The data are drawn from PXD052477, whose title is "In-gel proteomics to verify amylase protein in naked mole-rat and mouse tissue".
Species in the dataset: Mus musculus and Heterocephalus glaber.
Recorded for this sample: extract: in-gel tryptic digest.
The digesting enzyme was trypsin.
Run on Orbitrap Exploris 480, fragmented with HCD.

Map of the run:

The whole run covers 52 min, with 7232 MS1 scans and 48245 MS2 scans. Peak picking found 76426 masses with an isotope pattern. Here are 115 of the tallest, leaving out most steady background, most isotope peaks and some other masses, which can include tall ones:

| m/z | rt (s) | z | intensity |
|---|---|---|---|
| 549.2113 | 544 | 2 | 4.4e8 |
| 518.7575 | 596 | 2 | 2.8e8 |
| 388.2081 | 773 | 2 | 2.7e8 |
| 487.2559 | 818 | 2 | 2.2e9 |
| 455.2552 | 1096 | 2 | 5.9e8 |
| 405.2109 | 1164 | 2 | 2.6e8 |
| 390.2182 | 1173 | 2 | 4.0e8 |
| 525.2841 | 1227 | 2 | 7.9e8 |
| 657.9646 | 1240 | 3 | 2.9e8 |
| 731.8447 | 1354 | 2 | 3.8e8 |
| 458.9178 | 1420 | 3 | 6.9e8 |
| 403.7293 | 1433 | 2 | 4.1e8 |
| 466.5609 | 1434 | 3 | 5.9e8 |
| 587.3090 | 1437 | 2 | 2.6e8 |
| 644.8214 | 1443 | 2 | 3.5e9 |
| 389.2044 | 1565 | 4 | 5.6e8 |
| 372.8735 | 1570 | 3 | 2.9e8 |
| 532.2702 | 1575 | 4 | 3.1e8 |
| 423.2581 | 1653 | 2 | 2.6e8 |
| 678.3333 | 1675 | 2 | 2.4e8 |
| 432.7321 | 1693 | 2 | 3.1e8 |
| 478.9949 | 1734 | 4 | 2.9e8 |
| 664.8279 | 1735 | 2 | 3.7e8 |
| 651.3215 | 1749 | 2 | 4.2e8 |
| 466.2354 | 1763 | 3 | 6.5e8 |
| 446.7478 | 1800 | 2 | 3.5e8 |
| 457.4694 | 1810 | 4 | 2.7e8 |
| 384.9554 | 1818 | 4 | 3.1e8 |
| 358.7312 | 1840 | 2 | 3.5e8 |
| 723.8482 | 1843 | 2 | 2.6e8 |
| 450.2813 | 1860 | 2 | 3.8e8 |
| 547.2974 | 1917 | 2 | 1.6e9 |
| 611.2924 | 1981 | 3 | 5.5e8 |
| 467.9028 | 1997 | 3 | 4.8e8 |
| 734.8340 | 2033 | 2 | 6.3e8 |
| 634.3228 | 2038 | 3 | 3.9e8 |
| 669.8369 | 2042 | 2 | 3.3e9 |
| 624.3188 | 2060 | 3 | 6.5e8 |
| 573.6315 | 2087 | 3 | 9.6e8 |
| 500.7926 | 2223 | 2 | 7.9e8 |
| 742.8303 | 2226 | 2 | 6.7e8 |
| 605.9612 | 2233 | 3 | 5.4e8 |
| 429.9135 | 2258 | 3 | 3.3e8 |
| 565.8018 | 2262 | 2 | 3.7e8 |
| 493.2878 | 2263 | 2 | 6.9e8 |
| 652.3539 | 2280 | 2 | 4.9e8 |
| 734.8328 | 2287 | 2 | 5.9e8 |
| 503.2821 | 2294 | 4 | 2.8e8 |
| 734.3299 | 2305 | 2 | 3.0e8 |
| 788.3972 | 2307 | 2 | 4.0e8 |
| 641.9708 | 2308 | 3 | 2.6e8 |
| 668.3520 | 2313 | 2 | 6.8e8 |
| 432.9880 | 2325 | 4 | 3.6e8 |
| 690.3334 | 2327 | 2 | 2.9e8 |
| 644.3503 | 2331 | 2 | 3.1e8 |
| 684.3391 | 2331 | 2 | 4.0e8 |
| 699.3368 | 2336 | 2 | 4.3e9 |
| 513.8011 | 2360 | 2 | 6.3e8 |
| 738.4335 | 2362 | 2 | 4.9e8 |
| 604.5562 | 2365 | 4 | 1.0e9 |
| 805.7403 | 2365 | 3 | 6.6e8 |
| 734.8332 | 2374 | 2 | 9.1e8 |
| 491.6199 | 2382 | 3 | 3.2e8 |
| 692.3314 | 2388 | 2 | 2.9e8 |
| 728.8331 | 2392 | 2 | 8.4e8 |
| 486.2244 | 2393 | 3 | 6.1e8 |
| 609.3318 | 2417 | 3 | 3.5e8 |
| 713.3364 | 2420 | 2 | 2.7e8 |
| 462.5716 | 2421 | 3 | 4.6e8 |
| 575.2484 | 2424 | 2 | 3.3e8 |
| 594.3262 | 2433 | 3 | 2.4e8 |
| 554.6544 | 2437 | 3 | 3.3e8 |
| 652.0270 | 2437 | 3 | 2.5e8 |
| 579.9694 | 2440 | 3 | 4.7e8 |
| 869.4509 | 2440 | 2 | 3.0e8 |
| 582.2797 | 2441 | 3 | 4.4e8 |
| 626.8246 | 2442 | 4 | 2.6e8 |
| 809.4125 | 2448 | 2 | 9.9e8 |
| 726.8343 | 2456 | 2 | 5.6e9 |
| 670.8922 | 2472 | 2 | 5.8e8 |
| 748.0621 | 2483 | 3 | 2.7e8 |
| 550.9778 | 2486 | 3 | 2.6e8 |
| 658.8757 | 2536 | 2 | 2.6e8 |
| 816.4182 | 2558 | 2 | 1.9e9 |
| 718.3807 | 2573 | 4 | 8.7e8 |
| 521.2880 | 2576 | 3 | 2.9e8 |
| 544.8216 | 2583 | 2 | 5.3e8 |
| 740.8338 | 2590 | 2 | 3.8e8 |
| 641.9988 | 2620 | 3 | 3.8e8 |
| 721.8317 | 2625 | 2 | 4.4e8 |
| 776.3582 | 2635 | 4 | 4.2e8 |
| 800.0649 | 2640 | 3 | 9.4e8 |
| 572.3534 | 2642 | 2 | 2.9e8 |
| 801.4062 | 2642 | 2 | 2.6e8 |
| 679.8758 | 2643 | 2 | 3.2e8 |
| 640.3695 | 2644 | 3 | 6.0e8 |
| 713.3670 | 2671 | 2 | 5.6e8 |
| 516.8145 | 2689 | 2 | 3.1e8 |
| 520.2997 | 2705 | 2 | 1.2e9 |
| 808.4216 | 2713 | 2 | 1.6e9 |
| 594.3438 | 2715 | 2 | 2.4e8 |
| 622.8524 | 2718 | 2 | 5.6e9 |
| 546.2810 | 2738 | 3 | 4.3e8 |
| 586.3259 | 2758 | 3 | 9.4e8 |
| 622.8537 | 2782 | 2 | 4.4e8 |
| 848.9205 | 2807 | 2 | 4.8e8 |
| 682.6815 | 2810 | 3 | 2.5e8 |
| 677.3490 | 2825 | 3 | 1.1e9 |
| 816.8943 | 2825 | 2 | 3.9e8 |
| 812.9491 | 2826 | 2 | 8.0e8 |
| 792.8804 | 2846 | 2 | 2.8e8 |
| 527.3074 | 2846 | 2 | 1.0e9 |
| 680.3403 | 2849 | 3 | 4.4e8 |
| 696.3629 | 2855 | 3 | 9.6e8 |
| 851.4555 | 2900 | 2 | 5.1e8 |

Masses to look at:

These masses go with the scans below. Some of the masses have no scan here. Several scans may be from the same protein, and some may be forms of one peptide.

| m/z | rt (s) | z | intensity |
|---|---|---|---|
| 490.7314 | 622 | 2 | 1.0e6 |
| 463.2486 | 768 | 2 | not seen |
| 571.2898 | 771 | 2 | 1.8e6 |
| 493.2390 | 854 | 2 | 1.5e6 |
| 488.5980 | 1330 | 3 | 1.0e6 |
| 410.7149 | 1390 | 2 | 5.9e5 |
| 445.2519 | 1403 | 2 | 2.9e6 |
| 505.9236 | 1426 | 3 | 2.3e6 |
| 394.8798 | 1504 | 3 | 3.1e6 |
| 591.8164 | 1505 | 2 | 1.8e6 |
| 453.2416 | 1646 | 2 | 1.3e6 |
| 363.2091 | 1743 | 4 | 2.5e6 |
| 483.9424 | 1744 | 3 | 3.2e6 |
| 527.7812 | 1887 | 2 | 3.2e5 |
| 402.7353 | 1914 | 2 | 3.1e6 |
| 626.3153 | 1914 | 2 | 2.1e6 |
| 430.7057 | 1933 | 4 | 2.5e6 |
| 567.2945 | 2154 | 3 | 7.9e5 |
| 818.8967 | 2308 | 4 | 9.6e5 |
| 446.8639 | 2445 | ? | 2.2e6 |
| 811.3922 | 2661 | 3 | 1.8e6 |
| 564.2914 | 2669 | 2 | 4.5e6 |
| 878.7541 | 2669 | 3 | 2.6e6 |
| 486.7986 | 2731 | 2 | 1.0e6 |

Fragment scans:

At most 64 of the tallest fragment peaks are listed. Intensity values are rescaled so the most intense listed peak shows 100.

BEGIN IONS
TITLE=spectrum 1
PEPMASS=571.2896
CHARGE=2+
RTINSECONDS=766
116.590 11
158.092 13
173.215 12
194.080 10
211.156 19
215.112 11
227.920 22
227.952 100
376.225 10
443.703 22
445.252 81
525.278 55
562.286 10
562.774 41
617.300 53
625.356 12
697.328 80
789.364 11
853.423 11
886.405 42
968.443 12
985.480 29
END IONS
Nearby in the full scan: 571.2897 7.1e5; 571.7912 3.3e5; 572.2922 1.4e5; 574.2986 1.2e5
Best match: RVPGDGDVGGGR
Confidence: 0.99
From: Ubiquitin-like modifier-activating enzyme 5 (Uba5, G5BKR3, Heterocephalus glaber)
Assigned peaks:
mz,ion
158.092,y(1)-NH3+
215.112,y(2)-NH3+
443.703,y(10)++
445.252,y(5)+
525.278,b(5)+
562.286,p-H2O++
562.774,p-NH3++
617.300,y(7)+
697.328,b(7)+
789.364,y(9)+
853.423,b(9)+
886.405,y(10)+
968.443,y(11)-NH3+
985.480,y(11)+

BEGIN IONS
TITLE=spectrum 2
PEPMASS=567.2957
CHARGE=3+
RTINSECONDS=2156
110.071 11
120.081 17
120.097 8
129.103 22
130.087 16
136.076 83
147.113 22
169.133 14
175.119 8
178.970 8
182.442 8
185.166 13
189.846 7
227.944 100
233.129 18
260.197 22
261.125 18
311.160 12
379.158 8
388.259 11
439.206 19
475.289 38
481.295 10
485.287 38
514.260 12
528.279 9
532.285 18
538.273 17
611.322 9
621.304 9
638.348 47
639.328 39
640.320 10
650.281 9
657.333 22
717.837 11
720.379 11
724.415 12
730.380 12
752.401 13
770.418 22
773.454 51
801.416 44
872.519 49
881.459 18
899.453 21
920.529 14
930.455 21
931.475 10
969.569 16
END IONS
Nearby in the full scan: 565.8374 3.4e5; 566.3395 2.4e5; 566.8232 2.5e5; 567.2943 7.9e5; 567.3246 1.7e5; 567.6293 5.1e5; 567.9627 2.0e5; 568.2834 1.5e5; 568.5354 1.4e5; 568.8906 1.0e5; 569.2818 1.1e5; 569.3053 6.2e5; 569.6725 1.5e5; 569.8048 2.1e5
Best match: ENGRVTIEYYSQLK
Confidence: 0.99
From: 4-trimethylaminobutyraldehyde dehydrogenase (Aldh9a1, Q9JLJ2, Mus musculus)
Assigned peaks:
mz,ion
129.103,y(1)-H2O+
130.087,y(1)-NH3+
136.076,Imm-Y
147.113,y(1)+
260.197,y(2)+
388.259,y(3)+
439.206,b(4)-H2O+
475.289,y(4)+
538.273,b(5)-H2O+
638.348,y(5)+
639.328,b(6)-H2O+
657.333,b(6)+
720.379,y(12)-NH3++
752.401,b(7)-H2O+
770.418,b(7)+
801.416,y(6)+
899.453,b(8)+
930.455,y(7)+

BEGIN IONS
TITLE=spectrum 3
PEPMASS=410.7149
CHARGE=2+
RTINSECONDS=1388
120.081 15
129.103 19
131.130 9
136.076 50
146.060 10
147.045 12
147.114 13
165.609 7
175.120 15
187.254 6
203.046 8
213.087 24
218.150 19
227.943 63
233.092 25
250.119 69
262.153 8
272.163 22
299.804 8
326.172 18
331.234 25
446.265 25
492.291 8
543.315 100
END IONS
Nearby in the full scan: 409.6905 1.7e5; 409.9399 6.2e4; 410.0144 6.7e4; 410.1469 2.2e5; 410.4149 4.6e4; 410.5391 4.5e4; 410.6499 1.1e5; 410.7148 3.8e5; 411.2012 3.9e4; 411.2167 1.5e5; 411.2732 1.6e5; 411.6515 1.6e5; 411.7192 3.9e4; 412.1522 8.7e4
Best match: NYPDLAK
Confidence: 0.90
From: Sterol carrier protein 2 (SCP2, A0A0P6K6W4, Heterocephalus glaber)
Assigned peaks:
mz,ion
129.103,y(1)-H2O+
136.076,Imm-Y
147.114,y(1)+
213.087,int PD
218.150,y(2)+
250.119,a(2)+
272.163,y(5)++
326.172,int PDL
331.234,y(3)+
446.265,y(4)+
543.315,y(5)+

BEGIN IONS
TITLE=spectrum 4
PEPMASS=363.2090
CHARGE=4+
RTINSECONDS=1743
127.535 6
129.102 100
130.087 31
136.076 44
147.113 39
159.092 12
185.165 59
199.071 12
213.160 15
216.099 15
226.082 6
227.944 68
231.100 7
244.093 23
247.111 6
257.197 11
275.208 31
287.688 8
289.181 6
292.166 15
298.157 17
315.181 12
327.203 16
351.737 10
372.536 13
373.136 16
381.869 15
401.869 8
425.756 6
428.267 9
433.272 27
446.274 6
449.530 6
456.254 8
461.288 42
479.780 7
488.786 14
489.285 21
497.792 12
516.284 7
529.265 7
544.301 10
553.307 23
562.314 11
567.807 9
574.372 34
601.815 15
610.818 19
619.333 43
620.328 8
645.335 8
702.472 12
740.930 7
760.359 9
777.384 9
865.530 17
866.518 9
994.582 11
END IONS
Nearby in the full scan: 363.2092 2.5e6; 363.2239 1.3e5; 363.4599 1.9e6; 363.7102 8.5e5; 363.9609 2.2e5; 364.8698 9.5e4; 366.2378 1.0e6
Best match: VINEEYKIWKK
Confidence: 0.99
From: Histone-binding protein RBBP4 (Rbbp4, Q60972, Mus musculus) (or a close relative)
Assigned peaks:
mz,ion
129.102,y(1)-H2O+
130.087,y(1)-NH3+
136.076,Imm-Y
147.113,y(1)+
159.092,Imm-W
185.165,a(2)+
213.160,b(2)+
216.099,int NE-CO
226.082,int NE-H2O
244.093,int NE
257.197,y(2)-H2O+
275.208,y(2)+
287.688,y(4)++
289.181,y(6)+++
292.166,int YK
315.181,int WK
327.203,b(3)+
351.737,y(5)++
373.136,int NEE
428.267,int KIW
433.272,y(6)++
461.288,y(3)+
488.786,y(7)-H2O++
497.792,y(7)++
553.307,y(8)-H2O++
562.314,y(8)++
574.372,y(4)+
610.818,y(9)-NH3++
619.333,y(9)++
702.472,y(5)+
865.530,y(6)+
994.582,y(7)+

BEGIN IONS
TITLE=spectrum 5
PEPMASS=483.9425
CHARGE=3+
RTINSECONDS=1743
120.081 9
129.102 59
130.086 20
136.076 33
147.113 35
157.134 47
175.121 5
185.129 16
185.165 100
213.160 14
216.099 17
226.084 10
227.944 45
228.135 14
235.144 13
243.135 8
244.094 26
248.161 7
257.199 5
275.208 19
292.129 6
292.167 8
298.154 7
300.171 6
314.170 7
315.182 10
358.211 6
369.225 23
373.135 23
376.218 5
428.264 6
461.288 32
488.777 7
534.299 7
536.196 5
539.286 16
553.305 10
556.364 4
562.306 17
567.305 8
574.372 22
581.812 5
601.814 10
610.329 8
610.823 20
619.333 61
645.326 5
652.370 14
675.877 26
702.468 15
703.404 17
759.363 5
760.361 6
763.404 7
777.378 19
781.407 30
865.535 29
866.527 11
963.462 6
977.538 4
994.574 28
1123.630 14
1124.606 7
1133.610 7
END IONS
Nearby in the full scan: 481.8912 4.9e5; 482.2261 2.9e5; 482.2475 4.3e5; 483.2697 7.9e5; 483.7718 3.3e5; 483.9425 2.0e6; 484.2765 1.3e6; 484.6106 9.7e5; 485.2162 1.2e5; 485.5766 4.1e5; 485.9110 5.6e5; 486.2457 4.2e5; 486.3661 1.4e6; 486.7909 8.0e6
The same neutral mass as scan 4, at another charge and at about the same time. Shared peaks include that scan's y(1)+, y(2)+, y(3)+, y(4)+, y(5)+, y(6)+, y(7)+ and y(9)++.
Best match: VINEEYKIWKK
Confidence: 0.99
From: Histone-binding protein RBBP4 (Rbbp4, Q60972, Mus musculus) (or a close relative)
Assigned peaks:
mz,ion
129.102,y(1)-H2O+
130.086,y(1)-NH3+
136.076,Imm-Y
147.113,y(1)+
185.165,a(2)+
213.160,b(2)+
216.099,int NE-CO
226.084,int NE-H2O
228.135,int IN
244.094,int NE
257.199,y(2)-H2O+
275.208,y(2)+
292.167,int YK
300.171,int IW
315.182,int WK
373.135,int NEE
428.264,int KIW
461.288,y(3)+
536.196,int NEEY
553.305,y(8)-H2O++
556.364,y(4)-H2O+
574.372,y(4)+
610.329,y(9)-H2O++
610.823,y(9)-NH3++
619.333,y(9)++
675.877,y(10)++
702.468,y(5)+
865.535,y(6)+
994.574,y(7)+

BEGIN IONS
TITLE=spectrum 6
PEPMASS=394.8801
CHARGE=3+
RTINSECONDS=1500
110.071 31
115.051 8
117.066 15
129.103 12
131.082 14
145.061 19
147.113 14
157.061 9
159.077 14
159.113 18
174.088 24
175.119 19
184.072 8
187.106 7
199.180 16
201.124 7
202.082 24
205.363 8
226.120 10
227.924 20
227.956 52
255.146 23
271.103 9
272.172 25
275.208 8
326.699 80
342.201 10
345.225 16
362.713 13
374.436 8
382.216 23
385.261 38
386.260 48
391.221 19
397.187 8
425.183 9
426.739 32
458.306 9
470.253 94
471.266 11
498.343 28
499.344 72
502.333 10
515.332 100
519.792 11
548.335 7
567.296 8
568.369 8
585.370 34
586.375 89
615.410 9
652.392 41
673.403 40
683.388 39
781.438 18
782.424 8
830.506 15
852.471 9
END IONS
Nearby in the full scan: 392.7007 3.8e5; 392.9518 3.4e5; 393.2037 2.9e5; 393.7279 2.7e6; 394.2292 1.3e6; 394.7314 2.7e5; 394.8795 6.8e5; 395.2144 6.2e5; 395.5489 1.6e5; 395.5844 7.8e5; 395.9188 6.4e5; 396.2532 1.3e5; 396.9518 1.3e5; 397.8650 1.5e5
Best match: GSVSAEHGLGLR
Confidence: 0.99
From: D-2-hydroxyglutarate dehydrogenase, mitochondrial (D2hgdh, A0AAX6S3A4, Heterocephalus glaber)
Assigned peaks:
mz,ion
110.071,Imm-H
117.066,a(2)+
145.061,b(2)+
175.119,y(1)+
226.120,b(3)-H2O+
326.699,y(6)++
345.225,y(3)+
382.216,y(7)-H2O++
391.221,y(7)++
426.739,y(8)++
458.306,y(4)+
470.253,y(9)++
515.332,y(5)+
519.792,y(10)++
652.392,y(6)+
781.438,y(7)+
852.471,y(8)+

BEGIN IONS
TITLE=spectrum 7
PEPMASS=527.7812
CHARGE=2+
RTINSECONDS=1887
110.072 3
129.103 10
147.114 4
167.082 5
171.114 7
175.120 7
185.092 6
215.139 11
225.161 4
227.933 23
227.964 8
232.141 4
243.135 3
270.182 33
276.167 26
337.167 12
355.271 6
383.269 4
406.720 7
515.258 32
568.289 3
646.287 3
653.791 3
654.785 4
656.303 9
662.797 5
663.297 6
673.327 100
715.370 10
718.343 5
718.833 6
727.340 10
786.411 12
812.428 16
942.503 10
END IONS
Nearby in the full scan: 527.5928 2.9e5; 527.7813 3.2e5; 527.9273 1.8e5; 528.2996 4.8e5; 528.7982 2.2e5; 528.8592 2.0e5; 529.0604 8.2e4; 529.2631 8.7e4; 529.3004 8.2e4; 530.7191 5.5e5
Best match: ELPSIPENR
Confidence: 0.70
From: DENN domain-containing protein 1A (Dennd1a, Q8K382, Mus musculus), if the peptide is right
Assigned peaks:
mz,ion
175.120,y(1)+
215.139,a(2)+
243.135,b(2)+
406.720,y(7)++
515.258,y(4)+
715.370,y(6)+
812.428,y(7)+

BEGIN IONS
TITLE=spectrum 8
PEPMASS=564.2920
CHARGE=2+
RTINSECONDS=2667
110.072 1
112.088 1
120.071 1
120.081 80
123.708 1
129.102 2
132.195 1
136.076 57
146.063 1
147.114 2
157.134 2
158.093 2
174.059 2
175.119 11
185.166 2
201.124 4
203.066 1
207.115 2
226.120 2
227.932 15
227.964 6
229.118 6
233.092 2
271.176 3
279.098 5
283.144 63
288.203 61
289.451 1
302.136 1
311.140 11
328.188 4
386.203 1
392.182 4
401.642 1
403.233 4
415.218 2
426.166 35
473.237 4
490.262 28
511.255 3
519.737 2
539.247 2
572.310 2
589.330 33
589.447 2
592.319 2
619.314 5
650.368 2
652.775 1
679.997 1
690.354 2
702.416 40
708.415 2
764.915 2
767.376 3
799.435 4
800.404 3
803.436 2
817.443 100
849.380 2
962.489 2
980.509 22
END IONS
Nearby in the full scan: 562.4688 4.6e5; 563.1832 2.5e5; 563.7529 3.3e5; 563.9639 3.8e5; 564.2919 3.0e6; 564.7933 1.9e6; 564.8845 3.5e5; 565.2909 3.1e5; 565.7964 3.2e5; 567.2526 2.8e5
Best match: FYDLVSDLR
Confidence: 0.99
From: D-2-hydroxyglutarate dehydrogenase, mitochondrial (D2hgdh, A0AAX6S3A4, Heterocephalus glaber)
Assigned peaks:
mz,ion
112.088,Imm-R-NH3
120.081,Imm-F
136.076,Imm-Y
158.093,y(1)-NH3+
175.119,y(1)+
201.124,int DL-CO
203.066,int SD
229.118,int DL
271.176,y(2)-NH3+
279.098,int YD
283.144,a(2)+
288.203,y(2)+
302.136,int VSD
311.140,b(2)+
328.188,int DLV
386.203,y(3)-NH3+
392.182,int YDL
403.233,y(3)+
415.218,int DLVS
426.166,b(3)+
473.237,y(4)-NH3+
490.262,y(4)+
511.255,a(4)+
539.247,b(4)+
572.310,y(5)-NH3+
589.330,y(5)+
702.416,y(6)+
799.435,y(7)-H2O+
817.443,y(7)+
962.489,y(8)-H2O+
980.509,y(8)+

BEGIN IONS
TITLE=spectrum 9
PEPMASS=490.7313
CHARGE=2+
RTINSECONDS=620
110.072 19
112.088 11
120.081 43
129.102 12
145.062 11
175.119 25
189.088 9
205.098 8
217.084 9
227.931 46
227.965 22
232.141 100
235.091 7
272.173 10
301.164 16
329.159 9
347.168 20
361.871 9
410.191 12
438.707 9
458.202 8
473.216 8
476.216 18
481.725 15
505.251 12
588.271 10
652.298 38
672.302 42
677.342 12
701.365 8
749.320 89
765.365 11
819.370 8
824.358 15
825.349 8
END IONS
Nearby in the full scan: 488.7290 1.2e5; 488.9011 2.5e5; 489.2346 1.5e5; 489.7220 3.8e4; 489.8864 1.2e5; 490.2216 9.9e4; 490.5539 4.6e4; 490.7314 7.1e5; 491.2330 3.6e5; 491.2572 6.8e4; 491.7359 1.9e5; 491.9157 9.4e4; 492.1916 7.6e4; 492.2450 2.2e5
Best match: SGFGREN(+0.98)GR
Confidence: 0.99
From: 4-trimethylaminobutyraldehyde dehydrogenase (Aldh9a1, Q9JLJ2, Mus musculus)
Assigned peaks:
mz,ion
112.088,Imm-R-NH3
120.081,Imm-F
145.062,b(2)+
175.119,y(1)+
205.098,int GF
232.141,y(2)+
329.159,y(3)-H2O+
347.168,y(3)+
410.191,y(7)-NH3++
438.707,y(8)-NH3++
458.202,y(4)-H2O+
476.216,y(4)+
481.725,p-H2O++
505.251,b(5)+
672.302,y(6)-NH3+
749.320,b(7)+
819.370,y(7)-NH3+

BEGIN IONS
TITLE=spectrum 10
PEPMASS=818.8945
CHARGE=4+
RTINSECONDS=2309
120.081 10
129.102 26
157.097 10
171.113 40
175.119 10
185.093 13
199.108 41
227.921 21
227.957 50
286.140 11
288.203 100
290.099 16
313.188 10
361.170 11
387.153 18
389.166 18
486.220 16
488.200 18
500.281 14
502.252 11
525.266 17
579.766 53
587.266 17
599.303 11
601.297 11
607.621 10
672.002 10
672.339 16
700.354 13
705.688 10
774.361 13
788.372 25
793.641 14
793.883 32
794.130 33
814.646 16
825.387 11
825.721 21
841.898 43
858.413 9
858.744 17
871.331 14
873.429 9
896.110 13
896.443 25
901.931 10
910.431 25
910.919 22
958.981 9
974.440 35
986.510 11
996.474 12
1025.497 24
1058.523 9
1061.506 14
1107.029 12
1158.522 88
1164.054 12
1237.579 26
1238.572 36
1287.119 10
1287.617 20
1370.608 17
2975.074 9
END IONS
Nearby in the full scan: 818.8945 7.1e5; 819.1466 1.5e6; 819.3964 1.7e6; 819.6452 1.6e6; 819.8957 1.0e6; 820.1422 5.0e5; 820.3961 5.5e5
Best match: TPSSDVLVFDYTKHPSKPDPSGEC(+71.04)NPDLR
Confidence: 0.75
From: Histone-binding protein RBBP4 (Rbbp4, Q60972, Mus musculus), if the peptide is right
Assigned peaks:
mz,ion
120.081,Imm-F
157.097,int PS-CO
171.113,a(2)+
175.119,y(1)+
185.093,int PS
199.108,b(2)+
286.140,b(3)+
288.203,y(2)+
290.099,int SSD
313.188,int PSK
387.153,int PSSD
389.166,int SSDV
486.220,int PSSDV
488.200,b(5)+
500.281,y(4)+
525.266,int PSKPD
579.766,y(10)++
587.266,b(6)+
599.303,int PSSDVL
700.354,b(7)+
705.688,b(19)+++
788.372,y(6)+
793.641,y(28)++++
814.646,p-NH3++++
825.387,y(21)+++
825.721,y(21)+++ isotope
841.898,y(15)++
858.413,y(22)+++
858.744,y(22)+++ isotope
896.110,y(23)+++
896.443,y(23)+++ isotope
910.431,y(16)++
974.440,y(8)+
996.474,y(26)+++
1025.497,y(27)+++
1061.506,b(10)+
1158.522,y(10)+
1164.054,y(20)++
1237.579,y(21)++
1287.119,y(22)++
1287.617,y(22)++ isotope
1370.608,y(12)+

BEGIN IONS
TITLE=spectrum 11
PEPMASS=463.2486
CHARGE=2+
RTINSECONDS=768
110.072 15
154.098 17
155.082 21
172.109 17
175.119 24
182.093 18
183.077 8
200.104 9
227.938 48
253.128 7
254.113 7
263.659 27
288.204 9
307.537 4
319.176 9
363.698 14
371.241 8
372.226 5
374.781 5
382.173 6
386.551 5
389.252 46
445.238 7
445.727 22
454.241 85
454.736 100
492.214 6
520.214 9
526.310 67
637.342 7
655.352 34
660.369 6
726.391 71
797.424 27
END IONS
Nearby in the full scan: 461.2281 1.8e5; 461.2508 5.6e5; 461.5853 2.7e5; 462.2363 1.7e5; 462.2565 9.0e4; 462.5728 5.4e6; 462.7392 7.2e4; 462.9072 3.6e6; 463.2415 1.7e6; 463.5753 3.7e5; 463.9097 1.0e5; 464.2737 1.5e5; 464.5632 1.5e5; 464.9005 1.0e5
Best match: QAAEHTLR
Confidence: 0.99
From: Ubiquitin-like modifier-activating enzyme 5 (Uba5, G5BKR3, Heterocephalus glaber)
Assigned peaks:
mz,ion
110.072,Imm-H
172.109,a(2)+
175.119,y(1)+
182.093,b(2)-H2O+
183.077,b(2)-NH3+
200.104,b(2)+
253.128,b(3)-H2O+
254.113,b(3)-NH3+
263.659,y(4)++
288.204,y(2)+
319.176,y(5)-H2O++
363.698,y(6)++
371.241,y(3)-H2O+
372.226,y(3)-NH3+
382.173,b(4)-H2O+
389.252,y(3)+
454.241,p-H2O++
454.736,p-NH3++
520.214,b(5)-NH3+
526.310,y(4)+
637.342,y(5)-H2O+
655.352,y(5)+
726.391,y(6)+
797.424,y(7)+

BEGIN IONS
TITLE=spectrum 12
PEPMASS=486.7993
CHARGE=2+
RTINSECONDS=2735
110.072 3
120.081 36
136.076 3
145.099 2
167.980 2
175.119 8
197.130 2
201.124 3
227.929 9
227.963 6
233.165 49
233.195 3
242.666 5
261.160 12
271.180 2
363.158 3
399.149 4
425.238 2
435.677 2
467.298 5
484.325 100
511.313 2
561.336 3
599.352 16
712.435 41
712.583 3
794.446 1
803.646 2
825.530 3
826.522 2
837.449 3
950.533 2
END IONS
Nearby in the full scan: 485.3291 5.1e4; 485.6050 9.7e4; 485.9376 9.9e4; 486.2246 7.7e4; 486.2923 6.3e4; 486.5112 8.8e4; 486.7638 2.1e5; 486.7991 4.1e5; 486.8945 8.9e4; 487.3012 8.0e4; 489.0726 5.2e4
Best match: FLLEVPVR
Confidence: 0.70
From: Potassium channel tetramerisation domain containing 17 (Kctd17, E0CYD2, Mus musculus), if the peptide is right
Assigned peaks:
mz,ion
120.081,Imm-F
175.119,y(1)+
197.130,int VP
233.165,a(2)+
261.160,b(2)+
425.238,int EVPV
599.352,y(5)+
712.435,y(6)+
825.530,y(7)+

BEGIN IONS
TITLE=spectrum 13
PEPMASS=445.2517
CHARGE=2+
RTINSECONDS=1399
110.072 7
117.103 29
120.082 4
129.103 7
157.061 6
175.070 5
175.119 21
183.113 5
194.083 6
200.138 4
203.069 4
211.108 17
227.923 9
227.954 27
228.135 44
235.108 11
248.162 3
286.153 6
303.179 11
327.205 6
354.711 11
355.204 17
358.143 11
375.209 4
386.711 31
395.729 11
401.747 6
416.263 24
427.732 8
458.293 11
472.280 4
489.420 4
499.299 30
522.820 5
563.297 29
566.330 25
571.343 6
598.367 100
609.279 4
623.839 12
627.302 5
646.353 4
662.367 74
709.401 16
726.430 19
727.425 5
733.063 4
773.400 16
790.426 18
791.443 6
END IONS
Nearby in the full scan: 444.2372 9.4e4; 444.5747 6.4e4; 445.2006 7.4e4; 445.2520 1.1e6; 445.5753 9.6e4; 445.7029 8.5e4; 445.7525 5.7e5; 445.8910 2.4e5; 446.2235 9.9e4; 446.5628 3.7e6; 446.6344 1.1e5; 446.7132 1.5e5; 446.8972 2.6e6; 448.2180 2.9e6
Best match: VQVM(+15.99)LQR
Confidence: 0.99
From: Capping protein, Arp2/3 and myosin-I linker protein 2 (Carmil2, Q3V3V9, Mus musculus)
Assigned peaks:
mz,ion
175.119,y(1)+
200.138,a(2)+
211.108,b(2)-NH3+
228.135,b(2)+
286.153,y(2)-NH3+
303.179,y(2)+
327.205,b(3)+
416.263,y(3)+
499.299,y(4)-CH4SO+
563.297,y(4)+
598.367,y(5)-CH4SO+
662.367,y(5)+
726.430,y(6)-CH4SO+
773.400,y(6)-NH3+
790.426,y(6)+

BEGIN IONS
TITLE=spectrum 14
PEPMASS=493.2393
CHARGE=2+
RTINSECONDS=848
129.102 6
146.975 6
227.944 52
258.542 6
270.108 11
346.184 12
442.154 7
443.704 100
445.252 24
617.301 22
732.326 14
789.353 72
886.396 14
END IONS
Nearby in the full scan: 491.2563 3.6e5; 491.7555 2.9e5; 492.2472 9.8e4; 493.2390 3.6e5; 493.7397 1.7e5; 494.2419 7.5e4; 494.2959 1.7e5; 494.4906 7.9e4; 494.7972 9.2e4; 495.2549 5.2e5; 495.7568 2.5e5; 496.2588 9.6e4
Relative to scan 1, this peptide measures about 156.10 Da lighter. Shared peaks include that scan's y(5)+, y(7)+, y(9)+, y(10)+ and y(10)++.
Best match: VPGDGDVGGGR
Confidence: 0.99
From: Ubiquitin-like modifier-activating enzyme 5 (Uba5, G5BKR3, Heterocephalus glaber)
Assigned peaks:
mz,ion
270.108,int PGD
346.184,y(4)+
442.154,int PGDGD
443.704,y(10)++
445.252,y(5)+
617.301,y(7)+
732.326,y(8)+
789.353,y(9)+
886.396,y(10)+

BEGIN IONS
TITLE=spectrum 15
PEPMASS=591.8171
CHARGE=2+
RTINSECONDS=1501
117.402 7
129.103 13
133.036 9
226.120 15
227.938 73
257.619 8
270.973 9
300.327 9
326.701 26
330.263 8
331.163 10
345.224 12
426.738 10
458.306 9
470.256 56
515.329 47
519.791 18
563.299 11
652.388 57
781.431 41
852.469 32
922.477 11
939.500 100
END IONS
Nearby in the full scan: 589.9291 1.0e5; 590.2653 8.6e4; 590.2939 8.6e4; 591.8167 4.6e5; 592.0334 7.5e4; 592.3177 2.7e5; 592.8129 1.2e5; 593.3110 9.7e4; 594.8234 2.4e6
Same neutral mass as scan 6, in a different charge state and at about the same time. Shared peaks include that scan's y(5)+, y(6)+, y(6)++, y(7)+, y(8)+, y(8)++, y(9)++ and y(10)++.
Best match: GSVSAEHGLGLR
Confidence: 0.99
From: D-2-hydroxyglutarate dehydrogenase, mitochondrial (D2hgdh, A0AAX6S3A4, Heterocephalus glaber)
Assigned peaks:
mz,ion
226.120,b(3)-H2O+
326.701,y(6)++
331.163,b(4)+
345.224,y(3)+
426.738,y(8)++
458.306,y(4)+
470.256,y(9)++
515.329,y(5)+
519.791,y(10)++
563.299,y(11)++
652.388,y(6)+
781.431,y(7)+
852.469,y(8)+
922.477,y(9)-NH3+
939.500,y(9)+

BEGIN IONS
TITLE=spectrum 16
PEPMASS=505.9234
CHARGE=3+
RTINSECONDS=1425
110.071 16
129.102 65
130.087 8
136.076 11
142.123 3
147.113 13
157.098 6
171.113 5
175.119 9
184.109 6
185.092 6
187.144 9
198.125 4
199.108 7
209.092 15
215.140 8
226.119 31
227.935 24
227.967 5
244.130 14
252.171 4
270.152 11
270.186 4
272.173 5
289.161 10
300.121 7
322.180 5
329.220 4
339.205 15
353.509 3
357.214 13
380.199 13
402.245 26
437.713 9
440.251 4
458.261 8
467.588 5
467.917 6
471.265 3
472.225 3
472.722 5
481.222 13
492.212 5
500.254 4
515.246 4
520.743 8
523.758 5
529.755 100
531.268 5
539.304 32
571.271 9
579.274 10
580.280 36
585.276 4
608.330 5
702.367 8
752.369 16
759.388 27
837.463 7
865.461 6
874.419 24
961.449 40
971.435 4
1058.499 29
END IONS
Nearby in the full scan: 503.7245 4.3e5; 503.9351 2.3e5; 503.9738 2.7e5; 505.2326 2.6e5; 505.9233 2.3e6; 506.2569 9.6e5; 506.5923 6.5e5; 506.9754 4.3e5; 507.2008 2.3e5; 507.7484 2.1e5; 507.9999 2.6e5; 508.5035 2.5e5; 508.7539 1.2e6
Best match: DKLTPSDGYHLNR
Confidence: 0.99
From: Heat shock 70 kDa protein 13 (Hspa13, G5B4Q2, Heterocephalus glaber)
Assigned peaks:
mz,ion
110.071,Imm-H
136.076,Imm-Y
157.098,int PS-CO
171.113,int TP-CO
175.119,y(1)+
185.092,int PS
187.144,int LT-CO
199.108,int TP
215.140,int LT
226.119,b(2)-H2O+
244.130,b(2)+
270.152,y(4)++
289.161,y(2)+
300.121,int PSD
329.220,a(3)+
339.205,b(3)-H2O+
357.214,b(3)+
380.199,y(6)++
402.245,y(3)+
437.713,y(7)++
440.251,b(4)-H2O+
458.261,b(4)+
472.225,y(8)-H2O++
481.222,y(8)++
500.254,p-NH3+++
520.743,y(9)-H2O++
529.755,y(9)++
539.304,y(4)+
571.271,y(10)-H2O++
580.280,y(10)++
702.367,y(5)+
759.388,y(6)+
874.419,y(7)+
961.449,y(8)+
1058.499,y(9)+

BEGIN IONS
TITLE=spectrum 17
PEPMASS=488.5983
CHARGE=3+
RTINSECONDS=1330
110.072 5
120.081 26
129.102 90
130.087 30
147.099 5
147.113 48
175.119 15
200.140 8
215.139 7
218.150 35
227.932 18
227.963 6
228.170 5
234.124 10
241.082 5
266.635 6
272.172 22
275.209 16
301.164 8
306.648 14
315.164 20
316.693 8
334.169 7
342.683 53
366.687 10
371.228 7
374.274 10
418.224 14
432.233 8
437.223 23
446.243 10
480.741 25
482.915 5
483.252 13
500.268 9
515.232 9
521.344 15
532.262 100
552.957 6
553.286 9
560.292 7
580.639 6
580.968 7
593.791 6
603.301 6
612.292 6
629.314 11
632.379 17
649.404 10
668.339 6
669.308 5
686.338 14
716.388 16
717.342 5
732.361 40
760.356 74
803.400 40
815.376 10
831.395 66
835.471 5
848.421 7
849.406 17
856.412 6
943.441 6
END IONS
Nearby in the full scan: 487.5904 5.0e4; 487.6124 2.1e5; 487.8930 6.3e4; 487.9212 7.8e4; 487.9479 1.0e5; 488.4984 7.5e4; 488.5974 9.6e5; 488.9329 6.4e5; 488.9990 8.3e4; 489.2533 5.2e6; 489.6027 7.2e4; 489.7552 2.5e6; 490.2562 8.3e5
Best match: KLEEEGEQFVKK
Confidence: 0.99
From: Sterol carrier protein 2 (SCP2, A0A0P6K6W4, Heterocephalus glaber)
Assigned peaks:
mz,ion
120.081,Imm-F
129.102,y(1)-H2O+
130.087,y(1)-NH3+
147.113,y(1)+
275.209,y(2)+
306.648,b(5)-NH3++
315.164,b(5)++
316.693,y(5)-NH3++
371.228,b(3)+
374.274,y(3)+
482.915,p-NH3+++
483.252,b(4)-NH3+
500.268,b(4)+
521.344,y(4)+
612.292,b(5)-NH3+
629.314,b(5)+
632.379,y(5)-NH3+
649.404,y(5)+
668.339,y(11)++
669.308,b(6)-NH3+
686.338,b(6)+
815.376,b(7)+
835.471,y(7)+
943.441,b(8)+

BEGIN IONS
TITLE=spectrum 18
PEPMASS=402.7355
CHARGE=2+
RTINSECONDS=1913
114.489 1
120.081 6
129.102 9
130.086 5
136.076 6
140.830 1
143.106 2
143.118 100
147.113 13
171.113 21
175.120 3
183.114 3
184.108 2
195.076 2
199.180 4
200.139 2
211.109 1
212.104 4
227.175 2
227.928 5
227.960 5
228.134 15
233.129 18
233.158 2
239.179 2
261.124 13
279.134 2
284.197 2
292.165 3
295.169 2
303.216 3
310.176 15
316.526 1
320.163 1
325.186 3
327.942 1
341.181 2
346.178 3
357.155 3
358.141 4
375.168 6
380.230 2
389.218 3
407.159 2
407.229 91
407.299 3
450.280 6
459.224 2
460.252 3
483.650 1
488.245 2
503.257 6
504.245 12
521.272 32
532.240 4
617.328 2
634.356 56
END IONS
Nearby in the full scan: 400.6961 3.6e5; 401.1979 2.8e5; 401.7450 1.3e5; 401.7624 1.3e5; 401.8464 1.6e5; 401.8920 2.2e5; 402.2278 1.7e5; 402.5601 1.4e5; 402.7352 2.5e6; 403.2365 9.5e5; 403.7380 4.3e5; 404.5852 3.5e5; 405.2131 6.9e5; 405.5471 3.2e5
Best match: GLLNPYK
Confidence: 0.90
Alternative assignments: GILNPYK, 0.10
These differ only by I and L, which have the same mass.
From: D-2-hydroxyglutarate dehydrogenase, mitochondrial (D2hgdh, A0AAX6S3A4, Heterocephalus glaber)
Assigned peaks under the best match:
mz,ion
129.102,y(1)-H2O+
130.086,y(1)-NH3+
136.076,Imm-Y
143.118,a(2)+
147.113,y(1)+
171.113,b(2)+
184.108,int NP-CO
199.180,int LL-CO
200.139,int LN-CO
212.104,int NP
227.175,int LL
228.134,int LN
233.129,int PY-CO
261.124,int PY
284.197,b(3)+
292.165,y(2)-H2O+
310.176,y(2)+
325.186,int LNP
375.168,int NPY
380.230,b(4)-H2O+
389.218,y(3)-H2O+
407.229,y(3)+
504.245,y(4)-NH3+
521.272,y(4)+
617.328,y(5)-NH3+
634.356,y(5)+

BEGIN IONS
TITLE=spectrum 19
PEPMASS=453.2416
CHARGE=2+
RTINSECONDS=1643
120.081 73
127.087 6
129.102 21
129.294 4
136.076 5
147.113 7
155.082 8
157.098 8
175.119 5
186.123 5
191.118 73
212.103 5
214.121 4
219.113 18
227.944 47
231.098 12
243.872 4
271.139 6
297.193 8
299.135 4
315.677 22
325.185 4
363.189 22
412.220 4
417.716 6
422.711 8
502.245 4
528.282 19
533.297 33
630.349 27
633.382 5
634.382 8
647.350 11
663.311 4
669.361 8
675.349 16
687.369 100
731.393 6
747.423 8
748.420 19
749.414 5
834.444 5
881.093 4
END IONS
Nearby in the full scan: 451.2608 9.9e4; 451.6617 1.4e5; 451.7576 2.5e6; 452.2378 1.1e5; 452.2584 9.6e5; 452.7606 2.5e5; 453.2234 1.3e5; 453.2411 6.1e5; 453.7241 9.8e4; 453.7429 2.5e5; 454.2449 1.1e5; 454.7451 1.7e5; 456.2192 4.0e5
Best match: AFGPGLSEK
Confidence: 0.99
From: Heat shock 70 kDa protein 13 (Hspa13, G5B4Q2, Heterocephalus glaber)
Assigned peaks:
mz,ion
120.081,Imm-F
127.087,int GP-CO
129.102,y(1)-H2O+
147.113,y(1)+
155.082,int GP
191.118,a(2)+
212.103,int GPG
219.113,b(2)+
315.677,y(6)++
325.185,int GPGL
363.189,y(3)+
533.297,y(5)+
630.349,y(6)+
669.361,y(7)-H2O+
687.369,y(7)+
834.444,y(8)+

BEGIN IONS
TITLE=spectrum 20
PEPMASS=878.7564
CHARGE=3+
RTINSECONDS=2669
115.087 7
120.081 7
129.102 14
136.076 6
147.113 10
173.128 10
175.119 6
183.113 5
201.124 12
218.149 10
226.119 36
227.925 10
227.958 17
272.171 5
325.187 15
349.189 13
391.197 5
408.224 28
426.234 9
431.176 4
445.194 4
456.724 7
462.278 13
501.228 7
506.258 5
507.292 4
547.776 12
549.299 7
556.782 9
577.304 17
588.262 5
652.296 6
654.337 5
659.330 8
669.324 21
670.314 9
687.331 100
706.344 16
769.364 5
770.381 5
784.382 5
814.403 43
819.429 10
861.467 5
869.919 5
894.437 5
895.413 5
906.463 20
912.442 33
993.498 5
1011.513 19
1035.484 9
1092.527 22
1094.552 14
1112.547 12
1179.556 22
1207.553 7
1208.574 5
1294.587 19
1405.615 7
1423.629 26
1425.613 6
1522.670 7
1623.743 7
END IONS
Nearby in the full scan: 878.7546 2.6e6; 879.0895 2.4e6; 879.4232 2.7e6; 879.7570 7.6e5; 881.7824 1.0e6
Best match: KQEDSVPQVTVEDSGESLEDLMAK
Confidence: 0.99
From: Ubiquitin-like modifier-activating enzyme 5 (Uba5, G5BKR3, Heterocephalus glaber)
Assigned peaks:
mz,ion
120.081,b(2)-H2O++
129.102,y(1)-H2O+
147.113,y(1)+
201.124,y(2)-NH3+
218.149,y(2)+
226.119,int PQ
325.187,int VPQ
349.189,y(3)+
426.234,int PQVT
431.176,int EDSV
445.194,int TVED
456.724,b(8)++
462.278,y(4)+
501.228,b(4)+
506.258,b(9)++
547.776,b(10)-H2O++
556.782,b(10)++
577.304,y(5)+
588.262,b(5)+
669.324,b(6)-H2O+
670.314,b(6)-NH3+
687.331,b(6)+
706.344,y(6)+
784.382,b(7)+
819.429,y(7)+
894.437,b(8)-H2O+
895.413,b(8)-NH3+
906.463,y(8)+
912.442,b(8)+
993.498,b(9)-H2O+
1011.513,b(9)+
1035.484,y(9)+
1092.527,y(10)+
1094.552,b(10)-H2O+
1112.547,b(10)+
1179.556,y(11)+
1294.587,y(12)+
1405.615,y(13)-H2O+
1423.629,y(13)+
1522.670,y(14)+
1623.743,y(15)+

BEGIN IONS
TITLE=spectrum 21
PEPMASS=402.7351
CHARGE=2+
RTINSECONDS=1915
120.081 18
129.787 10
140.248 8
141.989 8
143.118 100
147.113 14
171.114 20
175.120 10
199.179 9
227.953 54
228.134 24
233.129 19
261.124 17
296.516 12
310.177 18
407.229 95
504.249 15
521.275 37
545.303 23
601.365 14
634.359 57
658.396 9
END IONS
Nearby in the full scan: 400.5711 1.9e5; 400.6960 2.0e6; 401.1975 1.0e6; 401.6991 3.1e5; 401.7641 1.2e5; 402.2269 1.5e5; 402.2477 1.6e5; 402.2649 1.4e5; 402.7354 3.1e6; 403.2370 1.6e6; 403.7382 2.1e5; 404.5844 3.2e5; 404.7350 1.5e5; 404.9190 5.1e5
The same precursor as scan 18 and at about the same time. The peaks in common include scan 18's b(2)+, y(1)+, y(2)+, y(3)+, y(4)+ and y(5)+.
Best match: GLLNPYK
Confidence: 0.90
Alternative assignments: GILNPYK, 0.10
These differ only by I and L, which have the same mass.
From: D-2-hydroxyglutarate dehydrogenase, mitochondrial (D2hgdh, A0AAX6S3A4, Heterocephalus glaber)
Assigned peaks under the best match:
mz,ion
143.118,a(2)+
147.113,y(1)+
171.114,b(2)+
228.134,int LN
233.129,int PY-CO
261.124,int PY
310.177,y(2)+
407.229,y(3)+
504.249,y(4)-NH3+
521.275,y(4)+
634.359,y(5)+

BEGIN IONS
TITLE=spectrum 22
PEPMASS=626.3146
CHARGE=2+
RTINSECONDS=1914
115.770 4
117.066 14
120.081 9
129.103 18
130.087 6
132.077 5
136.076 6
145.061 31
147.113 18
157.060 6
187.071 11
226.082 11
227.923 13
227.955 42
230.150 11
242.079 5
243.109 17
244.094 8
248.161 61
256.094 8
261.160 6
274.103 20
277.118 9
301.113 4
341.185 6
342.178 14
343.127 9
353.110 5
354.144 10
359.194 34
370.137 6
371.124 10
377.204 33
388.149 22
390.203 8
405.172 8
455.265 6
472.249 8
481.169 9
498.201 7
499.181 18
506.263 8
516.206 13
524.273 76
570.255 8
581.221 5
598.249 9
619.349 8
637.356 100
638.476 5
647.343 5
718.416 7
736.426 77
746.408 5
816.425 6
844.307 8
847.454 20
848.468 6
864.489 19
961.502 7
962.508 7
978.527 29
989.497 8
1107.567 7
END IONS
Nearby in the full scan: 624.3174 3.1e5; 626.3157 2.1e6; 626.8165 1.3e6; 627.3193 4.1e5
Best match: SGENQVLFETK
Confidence: 0.99
From: Heat shock 70 kDa protein 13 (Hspa13, G5B4Q2, Heterocephalus glaber)
Assigned peaks:
mz,ion
117.066,a(2)+
120.081,Imm-F
129.103,y(1)-H2O+
130.087,y(1)-NH3+
145.061,b(2)+
147.113,y(1)+
187.071,int GE
226.082,int EN-H2O
230.150,y(2)-H2O+
243.109,int NQ
244.094,int EN
248.161,y(2)+
256.094,b(3)-H2O+
261.160,int LF
274.103,b(3)+
277.118,int FE
301.113,int GEN
342.178,int NQV
359.194,y(3)-H2O+
370.137,b(4)-H2O+
371.124,b(4)-NH3+
377.204,y(3)+
388.149,b(4)+
390.203,int LFE
455.265,int NQVL
498.201,b(5)-H2O+
499.181,b(5)-NH3+
506.263,y(4)-H2O+
516.206,b(5)+
524.273,y(4)+
598.249,b(6)-NH3+
619.349,y(5)-H2O+
637.356,y(5)+
718.416,y(6)-H2O+
736.426,y(6)+
847.454,y(7)-NH3+
864.489,y(7)+
961.502,y(8)-NH3+
962.508,y(8)-NH3+ isotope
978.527,y(8)+
1107.567,y(9)+

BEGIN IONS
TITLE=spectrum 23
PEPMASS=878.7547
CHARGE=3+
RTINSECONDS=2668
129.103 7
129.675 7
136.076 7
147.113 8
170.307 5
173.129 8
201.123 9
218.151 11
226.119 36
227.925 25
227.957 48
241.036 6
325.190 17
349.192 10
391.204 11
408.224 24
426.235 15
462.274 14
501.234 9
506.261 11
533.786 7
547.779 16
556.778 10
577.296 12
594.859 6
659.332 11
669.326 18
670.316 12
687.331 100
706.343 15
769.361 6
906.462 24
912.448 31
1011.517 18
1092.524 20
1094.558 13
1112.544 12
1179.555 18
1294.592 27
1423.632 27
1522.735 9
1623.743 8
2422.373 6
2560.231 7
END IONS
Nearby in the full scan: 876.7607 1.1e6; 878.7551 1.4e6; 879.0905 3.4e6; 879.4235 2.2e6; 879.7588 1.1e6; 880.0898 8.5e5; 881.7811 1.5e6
The same precursor as scan 20 and at about the same time. The peaks in common include that scan's y(5)+, y(6)+, y(8)+, y(10)+, y(11)+, y(12)+, y(13)+ and y(15)+.
Best match: KQEDSVPQVTVEDSGESLEDLMAK
Confidence: 0.99
From: Ubiquitin-like modifier-activating enzyme 5 (Uba5, G5BKR3, Heterocephalus glaber)
Assigned peaks:
mz,ion
129.103,y(1)-H2O+
147.113,y(1)+
201.123,y(2)-NH3+
218.151,y(2)+
226.119,int PQ
325.190,int VPQ
349.192,y(3)+
426.235,int PQVT
462.274,y(4)+
501.234,b(4)+
506.261,b(9)++
547.779,b(10)-H2O++
556.778,b(10)++
577.296,y(5)+
669.326,b(6)-H2O+
670.316,b(6)-NH3+
687.331,b(6)+
706.343,y(6)+
906.462,y(8)+
912.448,b(8)+
1011.517,b(9)+
1092.524,y(10)+
1094.558,b(10)-H2O+
1112.544,b(10)+
1179.555,y(11)+
1294.592,y(12)+
1423.632,y(13)+
1623.743,y(15)+

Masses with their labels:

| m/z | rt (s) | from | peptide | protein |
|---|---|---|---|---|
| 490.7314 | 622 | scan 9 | SGFGREN(+0.98)GR | Aldh9a1 |
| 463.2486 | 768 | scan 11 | QAAEHTLR | Uba5 |
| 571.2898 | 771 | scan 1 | RVPGDGDVGGGR | Uba5 |
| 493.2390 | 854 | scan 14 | VPGDGDVGGGR | Uba5 |
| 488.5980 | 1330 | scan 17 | KLEEEGEQFVKK | SCP2 |
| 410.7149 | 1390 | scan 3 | NYPDLAK | SCP2 |
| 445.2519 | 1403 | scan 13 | VQVM(+15.99)LQR | Carmil2 |
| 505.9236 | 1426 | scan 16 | DKLTPSDGYHLNR | Hspa13 |
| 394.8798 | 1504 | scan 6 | GSVSAEHGLGLR | D2hgdh |
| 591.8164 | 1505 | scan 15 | GSVSAEHGLGLR | D2hgdh |
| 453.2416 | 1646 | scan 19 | AFGPGLSEK | Hspa13 |
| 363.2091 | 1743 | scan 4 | VINEEYKIWKK | Rbbp4 (or a close relative) |
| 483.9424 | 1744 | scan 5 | VINEEYKIWKK | Rbbp4 (or a close relative) |
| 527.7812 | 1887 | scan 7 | ELPSIPENR (uncertain) | Dennd1a, if the peptide is right |
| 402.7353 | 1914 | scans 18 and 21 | GLLNPYK | D2hgdh |
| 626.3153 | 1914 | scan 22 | SGENQVLFETK | Hspa13 |
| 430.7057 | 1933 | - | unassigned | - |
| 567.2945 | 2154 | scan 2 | ENGRVTIEYYSQLK | Aldh9a1 |
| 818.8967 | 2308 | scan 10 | TPSSDVLVFDYTKHPSKPDPSGEC(+71.04)NPDLR (uncertain) | Rbbp4, if the peptide is right |
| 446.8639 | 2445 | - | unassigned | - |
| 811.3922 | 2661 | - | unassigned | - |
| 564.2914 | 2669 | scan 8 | FYDLVSDLR | D2hgdh |
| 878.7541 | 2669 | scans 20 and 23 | KQEDSVPQVTVEDSGESLEDLMAK | Uba5 |
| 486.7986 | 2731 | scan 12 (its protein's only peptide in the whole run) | FLLEVPVR (uncertain) | Kctd17, if the peptide is right (rests on one peptide) |

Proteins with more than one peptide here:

- Scans 1, 11, 14, 20 and 23: 4 peptides of Ubiquitin-like modifier-activating enzyme 5 (Uba5, G5BKR3, Heterocephalus glaber). These scans cover residues 26-37, 129-136 and 377-400 of its 404 residues.
- Scans 2 and 9: 2 peptides of 4-trimethylaminobutyraldehyde dehydrogenase (Aldh9a1, Q9JLJ2, Mus musculus). These scans cover residues 463-481 of its 494 residues.
- Scans 3 and 17: 2 peptides of Sterol carrier protein 2 (SCP2, A0A0P6K6W4, Heterocephalus glaber). These scans cover residues 34-40 and 440-451 of its 544 residues.
- Scans 6, 8, 15, 18 and 21: 3 peptides of D-2-hydroxyglutarate dehydrogenase, mitochondrial (D2hgdh, A0AAX6S3A4, Heterocephalus glaber). These scans cover residues 460-468, 519-530 and 558-564 of its 570 residues.
- Scans 16, 19 and 22: 3 peptides of Heat shock 70 kDa protein 13 (Hspa13, G5B4Q2, Heterocephalus glaber). These scans cover residues 331-352 and 354-364 of its 471 residues.